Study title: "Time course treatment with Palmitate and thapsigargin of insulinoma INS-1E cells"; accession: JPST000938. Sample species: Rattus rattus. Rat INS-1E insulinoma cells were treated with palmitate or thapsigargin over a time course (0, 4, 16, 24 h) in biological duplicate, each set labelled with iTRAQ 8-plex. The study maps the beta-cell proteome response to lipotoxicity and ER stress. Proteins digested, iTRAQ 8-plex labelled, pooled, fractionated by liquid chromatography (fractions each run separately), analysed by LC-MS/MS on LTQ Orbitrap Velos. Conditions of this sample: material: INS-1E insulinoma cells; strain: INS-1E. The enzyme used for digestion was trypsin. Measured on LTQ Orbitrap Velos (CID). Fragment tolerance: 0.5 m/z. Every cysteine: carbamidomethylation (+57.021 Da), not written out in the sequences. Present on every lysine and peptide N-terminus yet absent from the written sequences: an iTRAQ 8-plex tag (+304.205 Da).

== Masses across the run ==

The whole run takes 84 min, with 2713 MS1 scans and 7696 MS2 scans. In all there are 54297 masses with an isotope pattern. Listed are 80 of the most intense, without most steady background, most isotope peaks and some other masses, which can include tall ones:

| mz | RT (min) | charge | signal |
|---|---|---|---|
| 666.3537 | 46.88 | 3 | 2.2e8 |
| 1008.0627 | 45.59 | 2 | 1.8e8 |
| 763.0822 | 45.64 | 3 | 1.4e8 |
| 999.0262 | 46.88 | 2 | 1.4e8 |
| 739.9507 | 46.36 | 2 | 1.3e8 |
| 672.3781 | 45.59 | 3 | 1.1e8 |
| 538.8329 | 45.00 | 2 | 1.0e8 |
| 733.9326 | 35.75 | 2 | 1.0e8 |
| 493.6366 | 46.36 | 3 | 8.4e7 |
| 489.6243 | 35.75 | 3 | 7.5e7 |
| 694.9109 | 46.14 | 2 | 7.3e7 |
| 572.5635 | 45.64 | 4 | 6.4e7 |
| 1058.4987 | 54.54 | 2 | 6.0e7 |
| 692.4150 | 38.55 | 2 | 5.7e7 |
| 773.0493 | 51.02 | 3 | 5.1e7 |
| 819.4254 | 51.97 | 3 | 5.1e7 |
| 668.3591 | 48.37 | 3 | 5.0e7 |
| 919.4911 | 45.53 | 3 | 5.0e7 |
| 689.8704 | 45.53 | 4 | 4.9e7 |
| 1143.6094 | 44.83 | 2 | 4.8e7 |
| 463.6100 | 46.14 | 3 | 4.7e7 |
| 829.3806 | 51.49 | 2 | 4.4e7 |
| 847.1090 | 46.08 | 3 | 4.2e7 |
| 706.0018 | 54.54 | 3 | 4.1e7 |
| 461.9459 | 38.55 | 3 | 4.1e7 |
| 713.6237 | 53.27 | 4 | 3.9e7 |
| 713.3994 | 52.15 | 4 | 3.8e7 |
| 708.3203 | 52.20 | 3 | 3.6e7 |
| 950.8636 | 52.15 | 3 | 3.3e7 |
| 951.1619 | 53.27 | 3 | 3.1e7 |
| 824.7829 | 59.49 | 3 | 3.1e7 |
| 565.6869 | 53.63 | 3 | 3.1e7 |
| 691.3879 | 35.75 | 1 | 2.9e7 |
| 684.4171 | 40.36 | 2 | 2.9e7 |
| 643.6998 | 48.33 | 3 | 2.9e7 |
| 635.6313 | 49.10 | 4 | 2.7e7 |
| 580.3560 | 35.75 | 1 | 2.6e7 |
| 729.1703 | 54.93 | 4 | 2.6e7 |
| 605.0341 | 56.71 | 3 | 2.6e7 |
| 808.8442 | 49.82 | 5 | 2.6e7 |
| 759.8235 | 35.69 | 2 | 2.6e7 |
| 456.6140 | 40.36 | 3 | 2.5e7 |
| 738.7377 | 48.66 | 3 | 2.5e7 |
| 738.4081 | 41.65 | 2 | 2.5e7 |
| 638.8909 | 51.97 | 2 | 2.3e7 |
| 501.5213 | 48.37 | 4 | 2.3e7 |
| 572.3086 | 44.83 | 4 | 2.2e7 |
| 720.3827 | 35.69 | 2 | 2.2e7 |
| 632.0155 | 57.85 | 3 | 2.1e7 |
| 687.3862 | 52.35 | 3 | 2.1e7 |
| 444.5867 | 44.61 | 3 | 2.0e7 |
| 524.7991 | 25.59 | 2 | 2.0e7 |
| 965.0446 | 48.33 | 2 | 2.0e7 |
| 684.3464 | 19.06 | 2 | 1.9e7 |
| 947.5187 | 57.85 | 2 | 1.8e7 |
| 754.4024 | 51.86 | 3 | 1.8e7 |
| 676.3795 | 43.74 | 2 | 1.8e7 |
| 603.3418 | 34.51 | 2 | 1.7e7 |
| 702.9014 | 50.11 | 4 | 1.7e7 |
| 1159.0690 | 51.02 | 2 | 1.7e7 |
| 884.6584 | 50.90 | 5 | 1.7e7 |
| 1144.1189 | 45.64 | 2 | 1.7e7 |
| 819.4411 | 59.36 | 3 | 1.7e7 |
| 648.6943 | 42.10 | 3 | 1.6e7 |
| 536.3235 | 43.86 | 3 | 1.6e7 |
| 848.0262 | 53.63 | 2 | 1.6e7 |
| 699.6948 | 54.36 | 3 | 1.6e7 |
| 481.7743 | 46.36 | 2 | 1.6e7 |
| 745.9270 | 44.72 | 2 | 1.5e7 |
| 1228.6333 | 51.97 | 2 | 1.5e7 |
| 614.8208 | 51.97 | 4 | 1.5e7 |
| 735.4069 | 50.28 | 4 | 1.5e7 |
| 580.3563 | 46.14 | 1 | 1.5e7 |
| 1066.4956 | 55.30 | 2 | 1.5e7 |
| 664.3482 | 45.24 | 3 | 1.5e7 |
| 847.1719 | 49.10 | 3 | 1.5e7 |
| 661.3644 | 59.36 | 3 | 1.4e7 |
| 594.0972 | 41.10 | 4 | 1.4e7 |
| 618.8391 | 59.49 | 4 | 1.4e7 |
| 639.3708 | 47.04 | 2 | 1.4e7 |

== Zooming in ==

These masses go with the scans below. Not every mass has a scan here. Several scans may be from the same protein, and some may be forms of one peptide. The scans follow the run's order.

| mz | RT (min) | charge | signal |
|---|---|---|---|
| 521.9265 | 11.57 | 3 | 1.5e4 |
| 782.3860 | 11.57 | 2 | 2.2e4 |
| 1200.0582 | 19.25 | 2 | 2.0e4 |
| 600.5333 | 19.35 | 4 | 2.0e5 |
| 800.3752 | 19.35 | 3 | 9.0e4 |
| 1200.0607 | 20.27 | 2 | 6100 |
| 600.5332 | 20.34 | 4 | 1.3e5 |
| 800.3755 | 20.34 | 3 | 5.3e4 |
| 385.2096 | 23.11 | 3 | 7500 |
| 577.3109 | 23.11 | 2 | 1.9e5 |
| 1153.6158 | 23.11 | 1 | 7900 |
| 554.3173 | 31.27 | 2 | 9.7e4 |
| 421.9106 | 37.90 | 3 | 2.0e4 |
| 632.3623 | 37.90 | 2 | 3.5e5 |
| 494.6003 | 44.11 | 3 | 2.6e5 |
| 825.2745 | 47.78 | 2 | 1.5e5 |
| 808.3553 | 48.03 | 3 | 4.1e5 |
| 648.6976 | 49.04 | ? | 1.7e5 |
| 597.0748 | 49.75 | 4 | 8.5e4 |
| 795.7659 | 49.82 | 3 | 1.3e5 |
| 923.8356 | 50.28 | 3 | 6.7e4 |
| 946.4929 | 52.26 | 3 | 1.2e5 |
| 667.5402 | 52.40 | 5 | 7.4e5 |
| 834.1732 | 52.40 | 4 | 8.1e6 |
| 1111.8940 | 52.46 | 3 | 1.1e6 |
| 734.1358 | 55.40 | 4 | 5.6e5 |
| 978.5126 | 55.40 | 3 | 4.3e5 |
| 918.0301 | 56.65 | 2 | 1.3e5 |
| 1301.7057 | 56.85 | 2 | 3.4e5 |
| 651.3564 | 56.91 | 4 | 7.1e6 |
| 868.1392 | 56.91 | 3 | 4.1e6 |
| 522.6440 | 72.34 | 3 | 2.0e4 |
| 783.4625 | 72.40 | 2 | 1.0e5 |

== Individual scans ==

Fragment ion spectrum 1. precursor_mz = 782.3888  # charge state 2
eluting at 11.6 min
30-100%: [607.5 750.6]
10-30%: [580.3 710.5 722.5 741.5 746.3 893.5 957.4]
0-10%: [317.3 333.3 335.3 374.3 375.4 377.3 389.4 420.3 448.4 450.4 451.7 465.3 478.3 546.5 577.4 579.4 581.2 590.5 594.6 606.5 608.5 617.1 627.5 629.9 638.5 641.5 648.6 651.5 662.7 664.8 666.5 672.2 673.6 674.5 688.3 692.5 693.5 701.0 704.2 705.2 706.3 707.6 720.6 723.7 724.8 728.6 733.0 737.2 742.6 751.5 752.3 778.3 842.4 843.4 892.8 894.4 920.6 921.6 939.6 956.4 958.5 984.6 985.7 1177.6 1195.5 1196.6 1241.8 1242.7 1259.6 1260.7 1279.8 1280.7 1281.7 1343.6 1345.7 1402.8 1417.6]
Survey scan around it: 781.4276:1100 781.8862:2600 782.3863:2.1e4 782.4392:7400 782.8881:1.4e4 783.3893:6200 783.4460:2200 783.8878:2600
Peak identities: y2 (607.5), y3 (722.5), y5 (984.6), b1 (465.3), b2 (580.3), b4 (842.4), b5 (957.4), b2 13C (581.2), y2 13C (608.5), y3 13C (723.7), b4 13C (843.4), b5 13C (958.5), y5 13C (985.7)
Putative peptide: CDM[Oxidation]DDKR, 90%
Protein: small monomeric GTPase (Rab10, M0R717, Rattus norvegicus)

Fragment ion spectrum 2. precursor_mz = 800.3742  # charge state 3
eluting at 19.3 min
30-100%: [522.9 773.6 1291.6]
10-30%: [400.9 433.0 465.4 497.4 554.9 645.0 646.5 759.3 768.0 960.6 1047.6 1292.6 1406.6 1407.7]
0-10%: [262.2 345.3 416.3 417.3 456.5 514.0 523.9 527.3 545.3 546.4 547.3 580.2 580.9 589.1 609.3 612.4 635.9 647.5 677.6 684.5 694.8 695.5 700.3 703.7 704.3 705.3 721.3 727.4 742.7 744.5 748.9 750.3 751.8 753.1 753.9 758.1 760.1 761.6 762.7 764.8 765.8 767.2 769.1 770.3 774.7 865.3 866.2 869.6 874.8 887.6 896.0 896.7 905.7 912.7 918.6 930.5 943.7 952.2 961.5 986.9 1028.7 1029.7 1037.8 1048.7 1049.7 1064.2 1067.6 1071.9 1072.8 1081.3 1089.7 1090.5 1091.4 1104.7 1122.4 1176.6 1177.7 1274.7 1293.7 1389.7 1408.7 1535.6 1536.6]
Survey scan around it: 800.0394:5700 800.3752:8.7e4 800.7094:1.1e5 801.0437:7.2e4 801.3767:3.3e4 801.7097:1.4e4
Peak identities: y2 (262.2), y5 (609.3), y8^2+ (497.4), y9^2+ (554.9), y10^2+ (612.4), b5 (918.6), b6 (1047.6), b7 (1176.6), b8 (1291.6), b8^2+ (646.5), b9 (1406.6), b10 (1535.6), b12^2+ (896.0), b13^2+ (960.6), b10-H2O^2+ (759.3), y7^2+ or b1 (433.0), b9^2+ or b3 (703.7), b6 13C (1048.7), b7 13C (1177.7), b8 13C (1292.6), b9 13C (1407.7), b10 13C (1536.6)
Putative peptide: QRNTNEEDDEVREAM[Oxidation]SR, 99%
Protein: Double-strand break repair protein MRE11 (Mre11, Q9JIM0, Rattus norvegicus)

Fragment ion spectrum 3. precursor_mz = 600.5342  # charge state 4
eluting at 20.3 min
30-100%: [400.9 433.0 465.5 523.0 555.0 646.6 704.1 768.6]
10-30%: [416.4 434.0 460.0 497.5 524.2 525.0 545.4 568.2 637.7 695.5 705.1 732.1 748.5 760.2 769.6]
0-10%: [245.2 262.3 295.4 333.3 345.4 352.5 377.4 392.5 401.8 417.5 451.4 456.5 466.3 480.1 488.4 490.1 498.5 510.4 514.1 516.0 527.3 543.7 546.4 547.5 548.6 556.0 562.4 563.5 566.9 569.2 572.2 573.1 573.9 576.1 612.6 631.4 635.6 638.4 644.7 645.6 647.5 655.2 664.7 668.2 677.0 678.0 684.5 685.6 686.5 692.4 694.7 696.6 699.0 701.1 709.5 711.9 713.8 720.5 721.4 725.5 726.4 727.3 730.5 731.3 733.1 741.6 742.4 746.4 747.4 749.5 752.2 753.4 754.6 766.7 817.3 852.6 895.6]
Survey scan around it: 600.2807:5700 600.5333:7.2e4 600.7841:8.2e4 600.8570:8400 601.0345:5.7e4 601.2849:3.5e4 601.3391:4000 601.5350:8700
The same neutral mass as scan 2, at another charge. The peaks in common include scan 2's b8^2+, y8^2+ and y9^2+.
Peak identities: y4 (480.1), y8^2+ (497.5), y9^2+ (555.0), b5^2+ (460.0), b8^2+ (646.6), b9^2+ (704.1), b10^2+ (768.6), y7^2+ or b1 (433.0)
Putative peptide: QRNTNEEDDEVREAM[Oxidation]SR, 99%
Protein: Double-strand break repair protein MRE11 (Mre11, Q9JIM0, Rattus norvegicus)

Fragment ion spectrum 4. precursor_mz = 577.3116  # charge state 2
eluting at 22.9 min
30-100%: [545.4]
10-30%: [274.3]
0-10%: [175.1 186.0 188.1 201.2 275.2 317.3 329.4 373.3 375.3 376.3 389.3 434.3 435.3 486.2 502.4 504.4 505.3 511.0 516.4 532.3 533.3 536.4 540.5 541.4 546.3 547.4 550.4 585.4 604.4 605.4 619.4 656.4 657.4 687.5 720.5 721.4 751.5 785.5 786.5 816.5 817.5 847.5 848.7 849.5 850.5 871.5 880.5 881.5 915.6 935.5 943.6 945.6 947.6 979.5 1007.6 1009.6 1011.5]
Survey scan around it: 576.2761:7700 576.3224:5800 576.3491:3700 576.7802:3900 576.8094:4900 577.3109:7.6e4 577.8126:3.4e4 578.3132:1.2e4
Peak identities: y2 (274.3), y6 (720.5), b1 (434.3), b2 (505.3), b3 (604.4), b5 (880.5), b1 13C (435.3), b3 13C (605.4), y6 13C (721.4), b5 13C (881.5)
Putative peptide: EAVM[Oxidation]EVR, 90%
Protein: Sec1 family domain containing 2 (Scfd2, Q5U2R9, Rattus norvegicus)

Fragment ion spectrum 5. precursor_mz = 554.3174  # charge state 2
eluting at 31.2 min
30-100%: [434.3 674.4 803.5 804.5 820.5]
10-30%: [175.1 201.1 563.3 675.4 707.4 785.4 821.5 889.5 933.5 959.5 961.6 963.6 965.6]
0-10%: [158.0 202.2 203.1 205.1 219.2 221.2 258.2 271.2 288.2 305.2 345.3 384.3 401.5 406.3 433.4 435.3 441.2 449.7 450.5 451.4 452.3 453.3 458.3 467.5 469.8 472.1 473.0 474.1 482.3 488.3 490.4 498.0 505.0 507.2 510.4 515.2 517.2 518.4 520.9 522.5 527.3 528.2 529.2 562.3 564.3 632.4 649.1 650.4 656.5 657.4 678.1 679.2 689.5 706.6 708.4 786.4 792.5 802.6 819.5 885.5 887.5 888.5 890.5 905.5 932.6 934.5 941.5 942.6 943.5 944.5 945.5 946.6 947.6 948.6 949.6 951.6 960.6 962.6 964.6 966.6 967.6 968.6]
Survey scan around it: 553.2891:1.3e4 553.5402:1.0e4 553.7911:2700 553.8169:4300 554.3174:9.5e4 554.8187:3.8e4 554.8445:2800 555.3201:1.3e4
Peak identities: y1 (175.1), y2 (288.2), y3 (401.5), y4 (458.3), y6 (674.4), b1 (434.3), b2 (563.3), b3 (650.4), b4 (707.4), b5 (820.5), b6 (933.5), y2-NH3 (271.2), y3-NH3 (384.3), y6-H2O (656.5), b3-H2O (632.4), a1 (406.3), a5 (792.5), b1 13C (435.3), b2 13C (564.3), y6 13C (675.4), b4 13C (708.4), b5 13C (821.5), b6 13C (934.5)
Putative peptide: EESGLIR, 99%
Protein: Cadherin EGF LAG seven-pass G-type receptor 3 (Celsr3, O88278, Rattus norvegicus) (or a close relative)

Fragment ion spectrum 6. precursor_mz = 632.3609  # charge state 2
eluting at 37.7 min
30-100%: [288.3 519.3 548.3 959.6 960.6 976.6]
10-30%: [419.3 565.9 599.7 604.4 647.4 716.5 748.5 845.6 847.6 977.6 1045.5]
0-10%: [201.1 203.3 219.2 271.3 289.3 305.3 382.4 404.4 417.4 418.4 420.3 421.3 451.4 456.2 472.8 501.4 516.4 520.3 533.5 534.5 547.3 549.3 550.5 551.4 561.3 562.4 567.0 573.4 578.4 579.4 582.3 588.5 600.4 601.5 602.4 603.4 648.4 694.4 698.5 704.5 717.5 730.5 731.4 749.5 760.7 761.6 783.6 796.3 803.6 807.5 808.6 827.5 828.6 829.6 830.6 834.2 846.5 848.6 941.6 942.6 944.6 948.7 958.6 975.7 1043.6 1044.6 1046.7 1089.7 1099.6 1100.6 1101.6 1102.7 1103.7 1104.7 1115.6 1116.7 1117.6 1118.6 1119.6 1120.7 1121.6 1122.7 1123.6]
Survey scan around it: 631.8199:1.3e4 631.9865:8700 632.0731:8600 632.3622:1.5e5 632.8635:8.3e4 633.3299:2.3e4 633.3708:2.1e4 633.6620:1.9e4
Peak identities: y2 (288.3), y3 (417.4), y4 (516.4), y6 (716.5), y7 (845.6), b1 (419.3), b2 (548.3), b3 (647.4), b4 (748.5), b5 (847.6), b6 (976.6), b7 (1089.7), y5-NH3 (600.4), y6-H2O (698.5), y7-H2O (827.5), b4-H2O (730.5), b5-H2O (829.6), b6-H2O (958.6), b6-NH3 (959.6), b1 13C (420.3), b2 13C (549.3), y5-NH3 13C (601.5), b3 13C (648.4), y6 13C (717.5), b4 13C (749.5), y7-H2O 13C (828.6), y7 13C (846.5), b5 13C (848.6), b6-NH3 13C (960.6), b6 13C (977.6)
Putative peptide: NEVTVELR, 99%
Protein: Importin subunit alpha (Kpna3, Q56R18, Rattus norvegicus)

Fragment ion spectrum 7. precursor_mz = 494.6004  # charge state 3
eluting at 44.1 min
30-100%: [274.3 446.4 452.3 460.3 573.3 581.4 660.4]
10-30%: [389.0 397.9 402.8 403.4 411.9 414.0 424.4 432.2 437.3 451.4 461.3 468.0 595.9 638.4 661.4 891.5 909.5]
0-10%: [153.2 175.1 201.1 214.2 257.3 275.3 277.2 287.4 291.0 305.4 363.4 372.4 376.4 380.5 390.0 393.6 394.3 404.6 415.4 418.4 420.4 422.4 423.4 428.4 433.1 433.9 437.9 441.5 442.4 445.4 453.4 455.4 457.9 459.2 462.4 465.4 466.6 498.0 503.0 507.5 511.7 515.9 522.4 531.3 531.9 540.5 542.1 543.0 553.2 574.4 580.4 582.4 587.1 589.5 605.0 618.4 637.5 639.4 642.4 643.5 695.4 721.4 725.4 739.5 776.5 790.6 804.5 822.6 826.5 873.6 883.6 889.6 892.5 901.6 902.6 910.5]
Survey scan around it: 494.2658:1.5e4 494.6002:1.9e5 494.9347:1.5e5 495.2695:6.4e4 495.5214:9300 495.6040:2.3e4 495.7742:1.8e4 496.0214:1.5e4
Peak identities: y1 (175.1), y2 (274.3), y4 (460.3), y5 (573.3), y6 (660.4), y7^2+ (372.4), y9 (901.6), y9^2+ (451.4), y10^2+ (515.9), b1 (452.3), b2 (581.4), b3 (638.4), b4 (739.5), b5 (822.6), b5^2+ (411.9), b6 (909.5), y8-H2O^2+ (414.0), b4-H2O (721.4), b5-H2O^2+ (402.8), b6-H2O (891.5), b6-H2O^2+ (446.4), b9-H2O^2+ (595.9), a1 (424.4), y9-H2O^2+ or y4-H2O (442.4), b1 13C (453.4), y4 13C (461.3), y5 13C (574.4), b2 13C (582.4), b3 13C (639.4), y6 13C (661.4), b6-H2O 13C (892.5), y9 13C (902.6), b6 13C (910.5)
Putative peptide: FEGTT[Dehydrated]SLGEVR, 85% / another sequence or form, 15%
Protein: Similar to Vacuolar protein sorting 26 homolog (VPS26 protein homolog), isoform CRA_a (Vps26b, M0R4K2, Rattus norvegicus)

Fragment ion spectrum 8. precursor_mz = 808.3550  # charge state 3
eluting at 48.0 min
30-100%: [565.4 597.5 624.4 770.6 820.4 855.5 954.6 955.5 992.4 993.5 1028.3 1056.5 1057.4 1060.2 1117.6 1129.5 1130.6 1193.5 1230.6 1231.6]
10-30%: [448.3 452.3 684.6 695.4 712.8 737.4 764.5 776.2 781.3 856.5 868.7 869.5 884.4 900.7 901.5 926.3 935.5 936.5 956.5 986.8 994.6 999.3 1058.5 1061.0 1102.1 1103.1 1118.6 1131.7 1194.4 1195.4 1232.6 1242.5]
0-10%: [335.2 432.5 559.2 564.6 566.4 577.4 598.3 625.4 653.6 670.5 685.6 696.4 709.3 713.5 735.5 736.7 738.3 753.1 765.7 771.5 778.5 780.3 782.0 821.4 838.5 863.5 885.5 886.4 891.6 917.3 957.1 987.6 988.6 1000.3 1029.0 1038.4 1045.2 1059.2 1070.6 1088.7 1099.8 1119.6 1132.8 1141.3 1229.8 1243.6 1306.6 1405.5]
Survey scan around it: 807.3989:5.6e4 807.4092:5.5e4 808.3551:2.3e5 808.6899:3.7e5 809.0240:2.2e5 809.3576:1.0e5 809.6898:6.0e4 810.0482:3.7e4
Peak identities: y2 (335.2), y3 (448.3), y4 (577.4), y5 (737.4), y6 (884.4), y7 (999.3), y8 (1056.5), y9 (1193.5), y9^2+ (597.5), y10 (1306.6), y11^2+ (735.5), y14^2+ (900.7), y16^2+ (986.8), b1 (452.3), b3 (624.4), b4 (695.4), b5 (855.5), b6 (954.6), b7 (1117.6), b8 (1230.6), b9^2+ (684.6), b10^2+ (712.8), b11^2+ (770.6), b14^2+ (988.6), b15^2+ (1045.2), y8-H2O (1038.4), b3 13C (625.4), b4 13C (696.4), y5 13C (738.3), b5 13C (856.5), y6 13C (885.5), b6 13C (955.5), y7 13C (1000.3), y8 13C (1057.4), b7 13C (1118.6), y9 13C (1194.4), b8 13C (1231.6)
Putative peptide: FGDACVYLHGDM[Oxidation]CEICR, 99%
Protein: E3 ubiquitin-protein ligase makorin-2 (Mkrn2, Q5XI23, Rattus norvegicus)

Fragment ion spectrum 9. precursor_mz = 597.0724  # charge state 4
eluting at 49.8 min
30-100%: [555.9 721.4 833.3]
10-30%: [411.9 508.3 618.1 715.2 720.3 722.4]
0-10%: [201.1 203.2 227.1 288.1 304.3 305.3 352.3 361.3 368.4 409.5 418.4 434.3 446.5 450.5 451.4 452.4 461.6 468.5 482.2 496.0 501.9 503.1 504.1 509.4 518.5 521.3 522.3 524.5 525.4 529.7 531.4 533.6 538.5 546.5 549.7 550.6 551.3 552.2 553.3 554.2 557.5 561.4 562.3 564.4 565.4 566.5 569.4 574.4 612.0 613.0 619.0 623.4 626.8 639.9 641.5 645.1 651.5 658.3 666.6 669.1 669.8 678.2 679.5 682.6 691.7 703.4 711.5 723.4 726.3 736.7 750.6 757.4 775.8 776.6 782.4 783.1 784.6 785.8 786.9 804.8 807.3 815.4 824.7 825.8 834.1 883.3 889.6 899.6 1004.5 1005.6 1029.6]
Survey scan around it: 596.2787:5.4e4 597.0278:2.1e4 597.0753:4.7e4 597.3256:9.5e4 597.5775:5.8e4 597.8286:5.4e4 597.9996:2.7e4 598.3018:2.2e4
Peak identities: y4^2+ (411.9), y5^2+ (468.5), y8^2+ (618.1), y10^2+ (720.3), y12^2+ (833.3), y12^3+ (555.9), b1 (434.3), b2 (521.3), b4 (721.4), b4^2+ (361.3), b7 (1004.5), a3 (564.4), b2-H2O or b7^2+ (503.1), b4 13C (722.4), b7 13C (1005.6)
Putative peptide: ESAEPEGFADILSQKR, 90%
Protein: Endoplasmic reticulum mannosyl-oligosaccharide 1,2-alpha-mannosidase (Man1b1, B2GUY0, Rattus norvegicus)

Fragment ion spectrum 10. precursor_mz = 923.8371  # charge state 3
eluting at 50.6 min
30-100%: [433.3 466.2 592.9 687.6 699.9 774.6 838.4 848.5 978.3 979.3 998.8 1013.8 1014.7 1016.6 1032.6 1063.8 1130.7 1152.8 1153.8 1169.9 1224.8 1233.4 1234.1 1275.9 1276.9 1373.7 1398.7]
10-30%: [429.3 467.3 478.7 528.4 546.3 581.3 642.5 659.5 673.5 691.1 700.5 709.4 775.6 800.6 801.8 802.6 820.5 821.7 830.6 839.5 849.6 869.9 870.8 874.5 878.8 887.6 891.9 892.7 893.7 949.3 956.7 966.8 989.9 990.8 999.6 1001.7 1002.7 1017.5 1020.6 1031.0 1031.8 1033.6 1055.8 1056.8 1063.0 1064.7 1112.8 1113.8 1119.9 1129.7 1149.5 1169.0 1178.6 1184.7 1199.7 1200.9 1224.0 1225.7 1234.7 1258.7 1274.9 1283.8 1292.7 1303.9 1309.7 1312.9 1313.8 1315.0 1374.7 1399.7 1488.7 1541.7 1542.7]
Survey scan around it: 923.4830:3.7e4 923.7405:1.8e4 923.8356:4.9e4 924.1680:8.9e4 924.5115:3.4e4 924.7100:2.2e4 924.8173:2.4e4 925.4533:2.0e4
Peak identities: y3 (466.2), y4 (581.3), y5 (709.4), y6 (838.4), y8 (1398.7), y8^2+ (699.9), y10^2+ (820.5), y13^2+ (998.8), y15^2+ (1112.8), b1 (433.3), b2 (546.3), b3 (659.5), b4 (774.6), b6 (1001.7), b7 (1130.7), b8 (1258.7), b11^2+ (966.8), b12^2+ (1031.0), b14^2+ (1152.8), b2-H2O (528.4), a5 (874.5), y3 13C (467.3), b4 13C (775.6), y6 13C (839.5), b6 13C (1002.7), y8 13C (1399.7)
Putative peptide: QLLDQVEQIQKEQDYQR, 99%
Protein: Tmed4 protein (Tmed4, B5DEM3, Rattus norvegicus)

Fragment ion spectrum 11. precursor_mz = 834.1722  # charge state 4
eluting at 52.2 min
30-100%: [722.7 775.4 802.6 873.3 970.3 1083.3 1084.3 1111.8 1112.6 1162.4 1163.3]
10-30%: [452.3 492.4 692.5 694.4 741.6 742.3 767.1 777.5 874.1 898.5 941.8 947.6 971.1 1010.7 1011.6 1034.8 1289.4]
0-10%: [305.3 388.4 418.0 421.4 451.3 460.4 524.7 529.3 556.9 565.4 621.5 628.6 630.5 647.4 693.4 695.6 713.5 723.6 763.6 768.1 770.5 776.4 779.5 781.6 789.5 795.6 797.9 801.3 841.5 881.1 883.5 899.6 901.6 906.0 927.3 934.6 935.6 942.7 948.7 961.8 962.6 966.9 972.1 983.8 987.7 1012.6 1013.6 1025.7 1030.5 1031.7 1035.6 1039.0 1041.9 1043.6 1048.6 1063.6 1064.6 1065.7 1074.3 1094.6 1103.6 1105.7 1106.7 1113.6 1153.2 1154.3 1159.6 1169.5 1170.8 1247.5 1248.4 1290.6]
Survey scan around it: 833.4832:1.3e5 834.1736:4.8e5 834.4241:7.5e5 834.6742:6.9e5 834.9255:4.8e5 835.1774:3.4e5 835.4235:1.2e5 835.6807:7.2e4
Peak identities: y3 (421.4), y4 (492.4), y5 (621.5), y6 (692.5), y8 (934.6), y9 (1063.6), y13^2+ (767.1), y15^2+ (873.3), y16^2+ (941.8), y17^2+ (970.3), y18^2+ (1034.8), y19^2+ (1083.3), y19^3+ (722.7), y20^2+ (1111.8), y20^3+ (741.6), y21^2+ (1162.4), y21^3+ (775.4), y23^2+ (1247.5), b1 (452.3), b2 (565.4), b3 (694.4), b4 (841.5), b5 (898.5), b6 (1011.6), b12^2+ (795.6), b14^2+ (901.6), b7-H2O (1094.6), y6 13C (693.4), b3 13C (695.6), b5 13C (899.6), y8 13C (935.6), b6 13C (1012.6)
Putative peptide: M[Oxidation]LEM[Oxidation]GITGPEGHVLSRPEELEAEAVFR, 99%
Protein: Dihydropyrimidinase-related protein 3 (Dpysl3, Q62952, Rattus norvegicus)

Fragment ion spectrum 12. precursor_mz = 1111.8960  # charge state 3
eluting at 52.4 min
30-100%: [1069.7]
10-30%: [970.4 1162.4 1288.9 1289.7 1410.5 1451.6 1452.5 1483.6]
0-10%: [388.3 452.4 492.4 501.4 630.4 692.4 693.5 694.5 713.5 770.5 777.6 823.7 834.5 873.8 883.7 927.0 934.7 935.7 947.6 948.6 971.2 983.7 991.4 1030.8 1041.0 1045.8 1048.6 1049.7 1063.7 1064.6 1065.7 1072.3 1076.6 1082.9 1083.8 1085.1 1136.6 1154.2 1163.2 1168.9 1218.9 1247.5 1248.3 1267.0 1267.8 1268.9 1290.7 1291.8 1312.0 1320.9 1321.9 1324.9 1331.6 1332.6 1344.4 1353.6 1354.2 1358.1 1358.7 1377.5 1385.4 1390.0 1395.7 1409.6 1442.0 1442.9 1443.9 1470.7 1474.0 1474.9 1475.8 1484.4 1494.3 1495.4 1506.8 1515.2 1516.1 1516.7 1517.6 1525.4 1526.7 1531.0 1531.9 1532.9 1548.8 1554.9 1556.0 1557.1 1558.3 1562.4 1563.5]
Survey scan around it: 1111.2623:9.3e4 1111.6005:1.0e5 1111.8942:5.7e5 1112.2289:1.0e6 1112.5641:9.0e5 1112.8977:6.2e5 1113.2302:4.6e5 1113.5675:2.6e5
The same neutral mass as scan 11, in a different charge state and at about the same time. The peaks in common include scan 11's b3, y4, y6, y8, y9, y17^2+, y21^2+ and y23^2+.
Peak identities: y4 (492.4), y6 (692.4), y8 (934.7), y9 (1063.7), y11 (1289.7), y14^2+ (823.7), y17^2+ (970.4), y21^2+ (1162.4), y22^2+ (1218.9), y23^2+ (1247.5), y24^2+ (1320.9), y25^2+ (1385.4), y26^2+ (1442.0), b1 (452.4), b3 (694.5), y6 13C (693.5), y8 13C (935.7), y9 13C (1064.6), y11 13C (1290.7)
Putative peptide: M[Oxidation]LEM[Oxidation]GITGPEGHVLSRPEELEAEAVFR, 99%
Protein: Dihydropyrimidinase-related protein 3 (Dpysl3, Q62952, Rattus norvegicus)

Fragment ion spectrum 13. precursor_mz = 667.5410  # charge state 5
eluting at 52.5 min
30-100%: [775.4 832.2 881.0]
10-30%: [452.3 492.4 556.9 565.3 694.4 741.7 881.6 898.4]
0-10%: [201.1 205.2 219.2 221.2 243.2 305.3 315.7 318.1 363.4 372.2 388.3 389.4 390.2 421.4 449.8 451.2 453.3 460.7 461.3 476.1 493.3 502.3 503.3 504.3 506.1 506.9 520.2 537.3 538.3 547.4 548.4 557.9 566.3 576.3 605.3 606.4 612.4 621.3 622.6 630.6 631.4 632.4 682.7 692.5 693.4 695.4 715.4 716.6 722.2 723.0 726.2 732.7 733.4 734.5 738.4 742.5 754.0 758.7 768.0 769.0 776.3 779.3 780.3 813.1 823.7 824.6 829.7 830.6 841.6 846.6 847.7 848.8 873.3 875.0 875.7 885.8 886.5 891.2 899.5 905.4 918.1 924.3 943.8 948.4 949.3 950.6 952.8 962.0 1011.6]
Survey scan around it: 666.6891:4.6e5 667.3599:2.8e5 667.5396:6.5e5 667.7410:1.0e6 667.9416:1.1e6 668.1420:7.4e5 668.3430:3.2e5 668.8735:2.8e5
Same neutral mass as scan 12, in a different charge state and at about the same time. The peaks in common include that scan's b1, b3, y4 and y6.
Peak identities: y3 (421.4), y4 (492.4), y5 (621.3), y6 (692.5), y20^3+ (741.7), y21^3+ (775.4), y22^3+ (813.1), y23^3+ (832.2), y24^3+ (881.0), b1 (452.3), b2 (565.3), b3 (694.4), b5 (898.4), b7^2+ (556.9), b21^3+ (881.6), a2 (537.3), b1 13C (453.3), y4 13C (493.3), b2 13C (566.3), b3 13C (695.4), b5 13C (899.5)
Putative peptide: M[Oxidation]LEM[Oxidation]GITGPEGHVLSRPEELEAEAVFR, 99%
Protein: Dihydropyrimidinase-related protein 3 (Dpysl3, Q62952, Rattus norvegicus)

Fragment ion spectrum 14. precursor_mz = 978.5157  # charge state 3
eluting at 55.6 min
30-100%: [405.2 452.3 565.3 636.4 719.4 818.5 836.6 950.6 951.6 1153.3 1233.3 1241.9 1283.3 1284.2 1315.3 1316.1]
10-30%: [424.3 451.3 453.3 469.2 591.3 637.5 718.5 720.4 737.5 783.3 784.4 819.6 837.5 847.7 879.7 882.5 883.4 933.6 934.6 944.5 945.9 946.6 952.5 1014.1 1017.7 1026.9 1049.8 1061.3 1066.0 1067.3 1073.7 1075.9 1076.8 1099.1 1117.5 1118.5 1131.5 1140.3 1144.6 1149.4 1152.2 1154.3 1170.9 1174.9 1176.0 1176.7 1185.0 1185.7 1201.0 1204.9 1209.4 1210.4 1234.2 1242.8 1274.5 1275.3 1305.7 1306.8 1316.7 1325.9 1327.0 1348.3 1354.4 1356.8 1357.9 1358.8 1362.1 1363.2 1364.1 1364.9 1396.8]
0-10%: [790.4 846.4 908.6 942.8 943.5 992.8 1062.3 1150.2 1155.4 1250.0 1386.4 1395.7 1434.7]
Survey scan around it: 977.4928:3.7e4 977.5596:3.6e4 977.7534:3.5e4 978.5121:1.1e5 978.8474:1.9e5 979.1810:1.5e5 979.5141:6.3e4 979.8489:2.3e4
Peak identities: y3 (469.2), y6 (783.3), y7 (882.5), y12^2+ (879.7), y16^2+ (1099.1), y18^2+ (1185.0), y19^2+ (1241.9), b1 (452.3), b2 (565.3), b3 (636.4), b4 (737.5), b5 (836.6), b6 (950.6), b9 (1305.7), b10 (1434.7), b15^2+ (1140.3), b17^2+ (1233.3), b18^2+ (1306.8), b4-H2O (719.4), b5-H2O (818.5), a1 (424.3), b1 13C (453.3), b3 13C (637.5), b4-H2O 13C (720.4), y6 13C (784.4), b5-H2O 13C (819.6), b5 13C (837.5), y7 13C (883.4), b6 13C (951.6)
Putative peptide: FIATVNPEEEANKVQADFM[Oxidation]R, 99%
Protein: Leucine-rich repeat and WD repeat-containing protein 1 (Lrwd1, A0A140UHX1, Rattus norvegicus)

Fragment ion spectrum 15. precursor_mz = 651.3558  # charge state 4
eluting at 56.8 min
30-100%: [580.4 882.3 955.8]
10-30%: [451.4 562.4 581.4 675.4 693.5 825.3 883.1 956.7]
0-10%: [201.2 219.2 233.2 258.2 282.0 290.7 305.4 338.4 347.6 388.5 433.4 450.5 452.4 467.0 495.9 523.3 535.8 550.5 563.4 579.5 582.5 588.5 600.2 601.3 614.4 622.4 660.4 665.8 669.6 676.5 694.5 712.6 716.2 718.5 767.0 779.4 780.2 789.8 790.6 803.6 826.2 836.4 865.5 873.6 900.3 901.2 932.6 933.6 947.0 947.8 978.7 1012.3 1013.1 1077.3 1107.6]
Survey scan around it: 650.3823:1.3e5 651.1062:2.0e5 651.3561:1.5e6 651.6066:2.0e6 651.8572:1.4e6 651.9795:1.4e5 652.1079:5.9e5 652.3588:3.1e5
Peak identities: y1 (451.4), y2 (580.4), y3 (693.5), y10^2+ (779.4), b2 (562.4), b3 (675.4), b5 (932.6), b9^2+ (716.2), b10^2+ (789.8), b11^2+ (825.3), b12^2+ (882.3), b13^2+ (955.8), b14^2+ or y14-H2O^2+ (1012.3), y1 13C (452.4), y2 13C (581.4), b3 13C (676.5), y3 13C (694.5), b5 13C (933.6)
Putative peptide: QELQELNDRFANFIEK, 99%
Protein: Peripherin (Prph, P21807, Rattus norvegicus)

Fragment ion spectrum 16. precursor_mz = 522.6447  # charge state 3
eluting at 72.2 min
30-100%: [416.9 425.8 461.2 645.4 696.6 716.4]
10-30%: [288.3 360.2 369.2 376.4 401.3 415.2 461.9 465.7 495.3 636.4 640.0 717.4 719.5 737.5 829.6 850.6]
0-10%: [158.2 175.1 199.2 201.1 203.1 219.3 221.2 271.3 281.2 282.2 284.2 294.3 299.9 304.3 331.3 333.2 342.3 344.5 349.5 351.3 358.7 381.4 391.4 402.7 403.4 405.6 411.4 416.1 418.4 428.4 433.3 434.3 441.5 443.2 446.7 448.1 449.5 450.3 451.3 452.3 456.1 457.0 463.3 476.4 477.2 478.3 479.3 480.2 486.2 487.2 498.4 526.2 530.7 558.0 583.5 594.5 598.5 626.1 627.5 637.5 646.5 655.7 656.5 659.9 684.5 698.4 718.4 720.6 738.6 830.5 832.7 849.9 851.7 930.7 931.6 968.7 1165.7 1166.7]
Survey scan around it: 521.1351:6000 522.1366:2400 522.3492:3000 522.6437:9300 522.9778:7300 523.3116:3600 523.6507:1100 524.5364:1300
Peak identities: y1 (175.1), y2 (288.3), y3 (401.3), y5 (645.4), y6 (716.4), y6^2+ (358.7), y7 (829.6), y7^2+ (415.2), y8^2+ (465.7), b1 (376.4), b3 (636.4), b4 (737.5), b5 (850.6), b5^2+ (425.8), b6^2+ (461.2), b8 (1165.7), b8^2+ (583.5), b9^2+ (640.0), b10^2+ (696.6), y1-NH3 (158.2), y2-NH3 (271.3), y4-H2O (498.4), b4-H2O (719.5), b5-H2O^2+ (416.9), a2 (495.3), b3 13C (637.5), y5 13C (646.5), y6 13C (717.4), b4-H2O 13C (720.6), b4 13C (738.6), y7 13C (830.5), b5 13C (851.7), b8 13C (1166.7)
Putative peptide: AFLTLAEDILR, 99%
Protein: small monomeric GTPase (Rab10, M0R717, Rattus norvegicus)

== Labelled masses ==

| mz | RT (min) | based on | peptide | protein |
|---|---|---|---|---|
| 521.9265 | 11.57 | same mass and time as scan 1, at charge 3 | CDM[Oxidation]DDKR | Rab10 |
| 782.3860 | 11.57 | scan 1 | CDM[Oxidation]DDKR | Rab10 |
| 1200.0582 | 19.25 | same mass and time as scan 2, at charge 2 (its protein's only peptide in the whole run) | QRNTNEEDDEVREAM[Oxidation]SR | Mre11 (rests on one peptide) |
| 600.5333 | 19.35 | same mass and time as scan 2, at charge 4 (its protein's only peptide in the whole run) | QRNTNEEDDEVREAM[Oxidation]SR | Mre11 (rests on one peptide) |
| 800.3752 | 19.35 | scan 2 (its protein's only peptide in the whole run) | QRNTNEEDDEVREAM[Oxidation]SR | Mre11 (rests on one peptide) |
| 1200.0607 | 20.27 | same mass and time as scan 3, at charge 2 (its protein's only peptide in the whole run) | QRNTNEEDDEVREAM[Oxidation]SR | Mre11 (rests on one peptide) |
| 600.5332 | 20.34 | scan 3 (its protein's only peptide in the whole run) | QRNTNEEDDEVREAM[Oxidation]SR | Mre11 (rests on one peptide) |
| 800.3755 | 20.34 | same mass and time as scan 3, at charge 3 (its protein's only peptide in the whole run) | QRNTNEEDDEVREAM[Oxidation]SR | Mre11 (rests on one peptide) |
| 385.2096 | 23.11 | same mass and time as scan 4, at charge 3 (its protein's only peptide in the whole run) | EAVM[Oxidation]EVR | Scfd2 (rests on one peptide) |
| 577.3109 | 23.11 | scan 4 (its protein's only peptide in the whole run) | EAVM[Oxidation]EVR | Scfd2 (rests on one peptide) |
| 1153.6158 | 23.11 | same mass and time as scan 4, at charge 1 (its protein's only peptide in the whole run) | EAVM[Oxidation]EVR | Scfd2 (rests on one peptide) |
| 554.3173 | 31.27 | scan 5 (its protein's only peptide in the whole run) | EESGLIR | Celsr3 (or a close relative) (rests on one peptide) |
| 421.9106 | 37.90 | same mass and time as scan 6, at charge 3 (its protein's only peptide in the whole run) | NEVTVELR | Kpna3 (rests on one peptide) |
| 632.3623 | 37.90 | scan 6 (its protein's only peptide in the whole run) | NEVTVELR | Kpna3 (rests on one peptide) |
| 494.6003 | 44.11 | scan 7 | FEGTT[Dehydrated]SLGEVR | Vps26b |
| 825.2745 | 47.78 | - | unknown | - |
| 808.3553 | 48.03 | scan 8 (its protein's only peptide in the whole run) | FGDACVYLHGDM[Oxidation]CEICR | Mkrn2 (rests on one peptide) |
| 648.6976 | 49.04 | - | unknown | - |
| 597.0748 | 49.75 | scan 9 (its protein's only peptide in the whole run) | ESAEPEGFADILSQKR | Man1b1 (rests on one peptide) |
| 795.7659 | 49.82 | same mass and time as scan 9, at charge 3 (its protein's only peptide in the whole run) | ESAEPEGFADILSQKR | Man1b1 (rests on one peptide) |
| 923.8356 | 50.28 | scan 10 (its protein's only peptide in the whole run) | QLLDQVEQIQKEQDYQR | Tmed4 (rests on one peptide) |
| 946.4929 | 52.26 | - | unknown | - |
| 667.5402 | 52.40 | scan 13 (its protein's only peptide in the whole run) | M[Oxidation]LEM[Oxidation]GITGPEGHVLSRPEELEAEAVFR | Dpysl3 (rests on one peptide) |
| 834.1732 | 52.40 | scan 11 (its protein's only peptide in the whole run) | M[Oxidation]LEM[Oxidation]GITGPEGHVLSRPEELEAEAVFR | Dpysl3 (rests on one peptide) |
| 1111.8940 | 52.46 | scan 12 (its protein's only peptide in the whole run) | M[Oxidation]LEM[Oxidation]GITGPEGHVLSRPEELEAEAVFR | Dpysl3 (rests on one peptide) |
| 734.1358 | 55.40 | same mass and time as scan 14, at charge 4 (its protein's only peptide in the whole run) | FIATVNPEEEANKVQADFM[Oxidation]R | Lrwd1 (rests on one peptide) |
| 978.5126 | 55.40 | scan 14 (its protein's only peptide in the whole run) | FIATVNPEEEANKVQADFM[Oxidation]R | Lrwd1 (rests on one peptide) |
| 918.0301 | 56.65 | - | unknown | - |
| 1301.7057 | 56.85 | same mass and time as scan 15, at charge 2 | QELQELNDRFANFIEK | Prph |
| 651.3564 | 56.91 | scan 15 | QELQELNDRFANFIEK | Prph |
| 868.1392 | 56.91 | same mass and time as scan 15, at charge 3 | QELQELNDRFANFIEK | Prph |
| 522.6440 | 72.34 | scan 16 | AFLTLAEDILR | Rab10 |
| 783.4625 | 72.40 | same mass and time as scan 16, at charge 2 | AFLTLAEDILR | Rab10 |

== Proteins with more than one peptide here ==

- Scans 1 and 16: 2 peptides of small monomeric GTPase (Rab10, M0R717, Rattus norvegicus). These scans cover residues 124-130 and 162-172 of its 200 residues.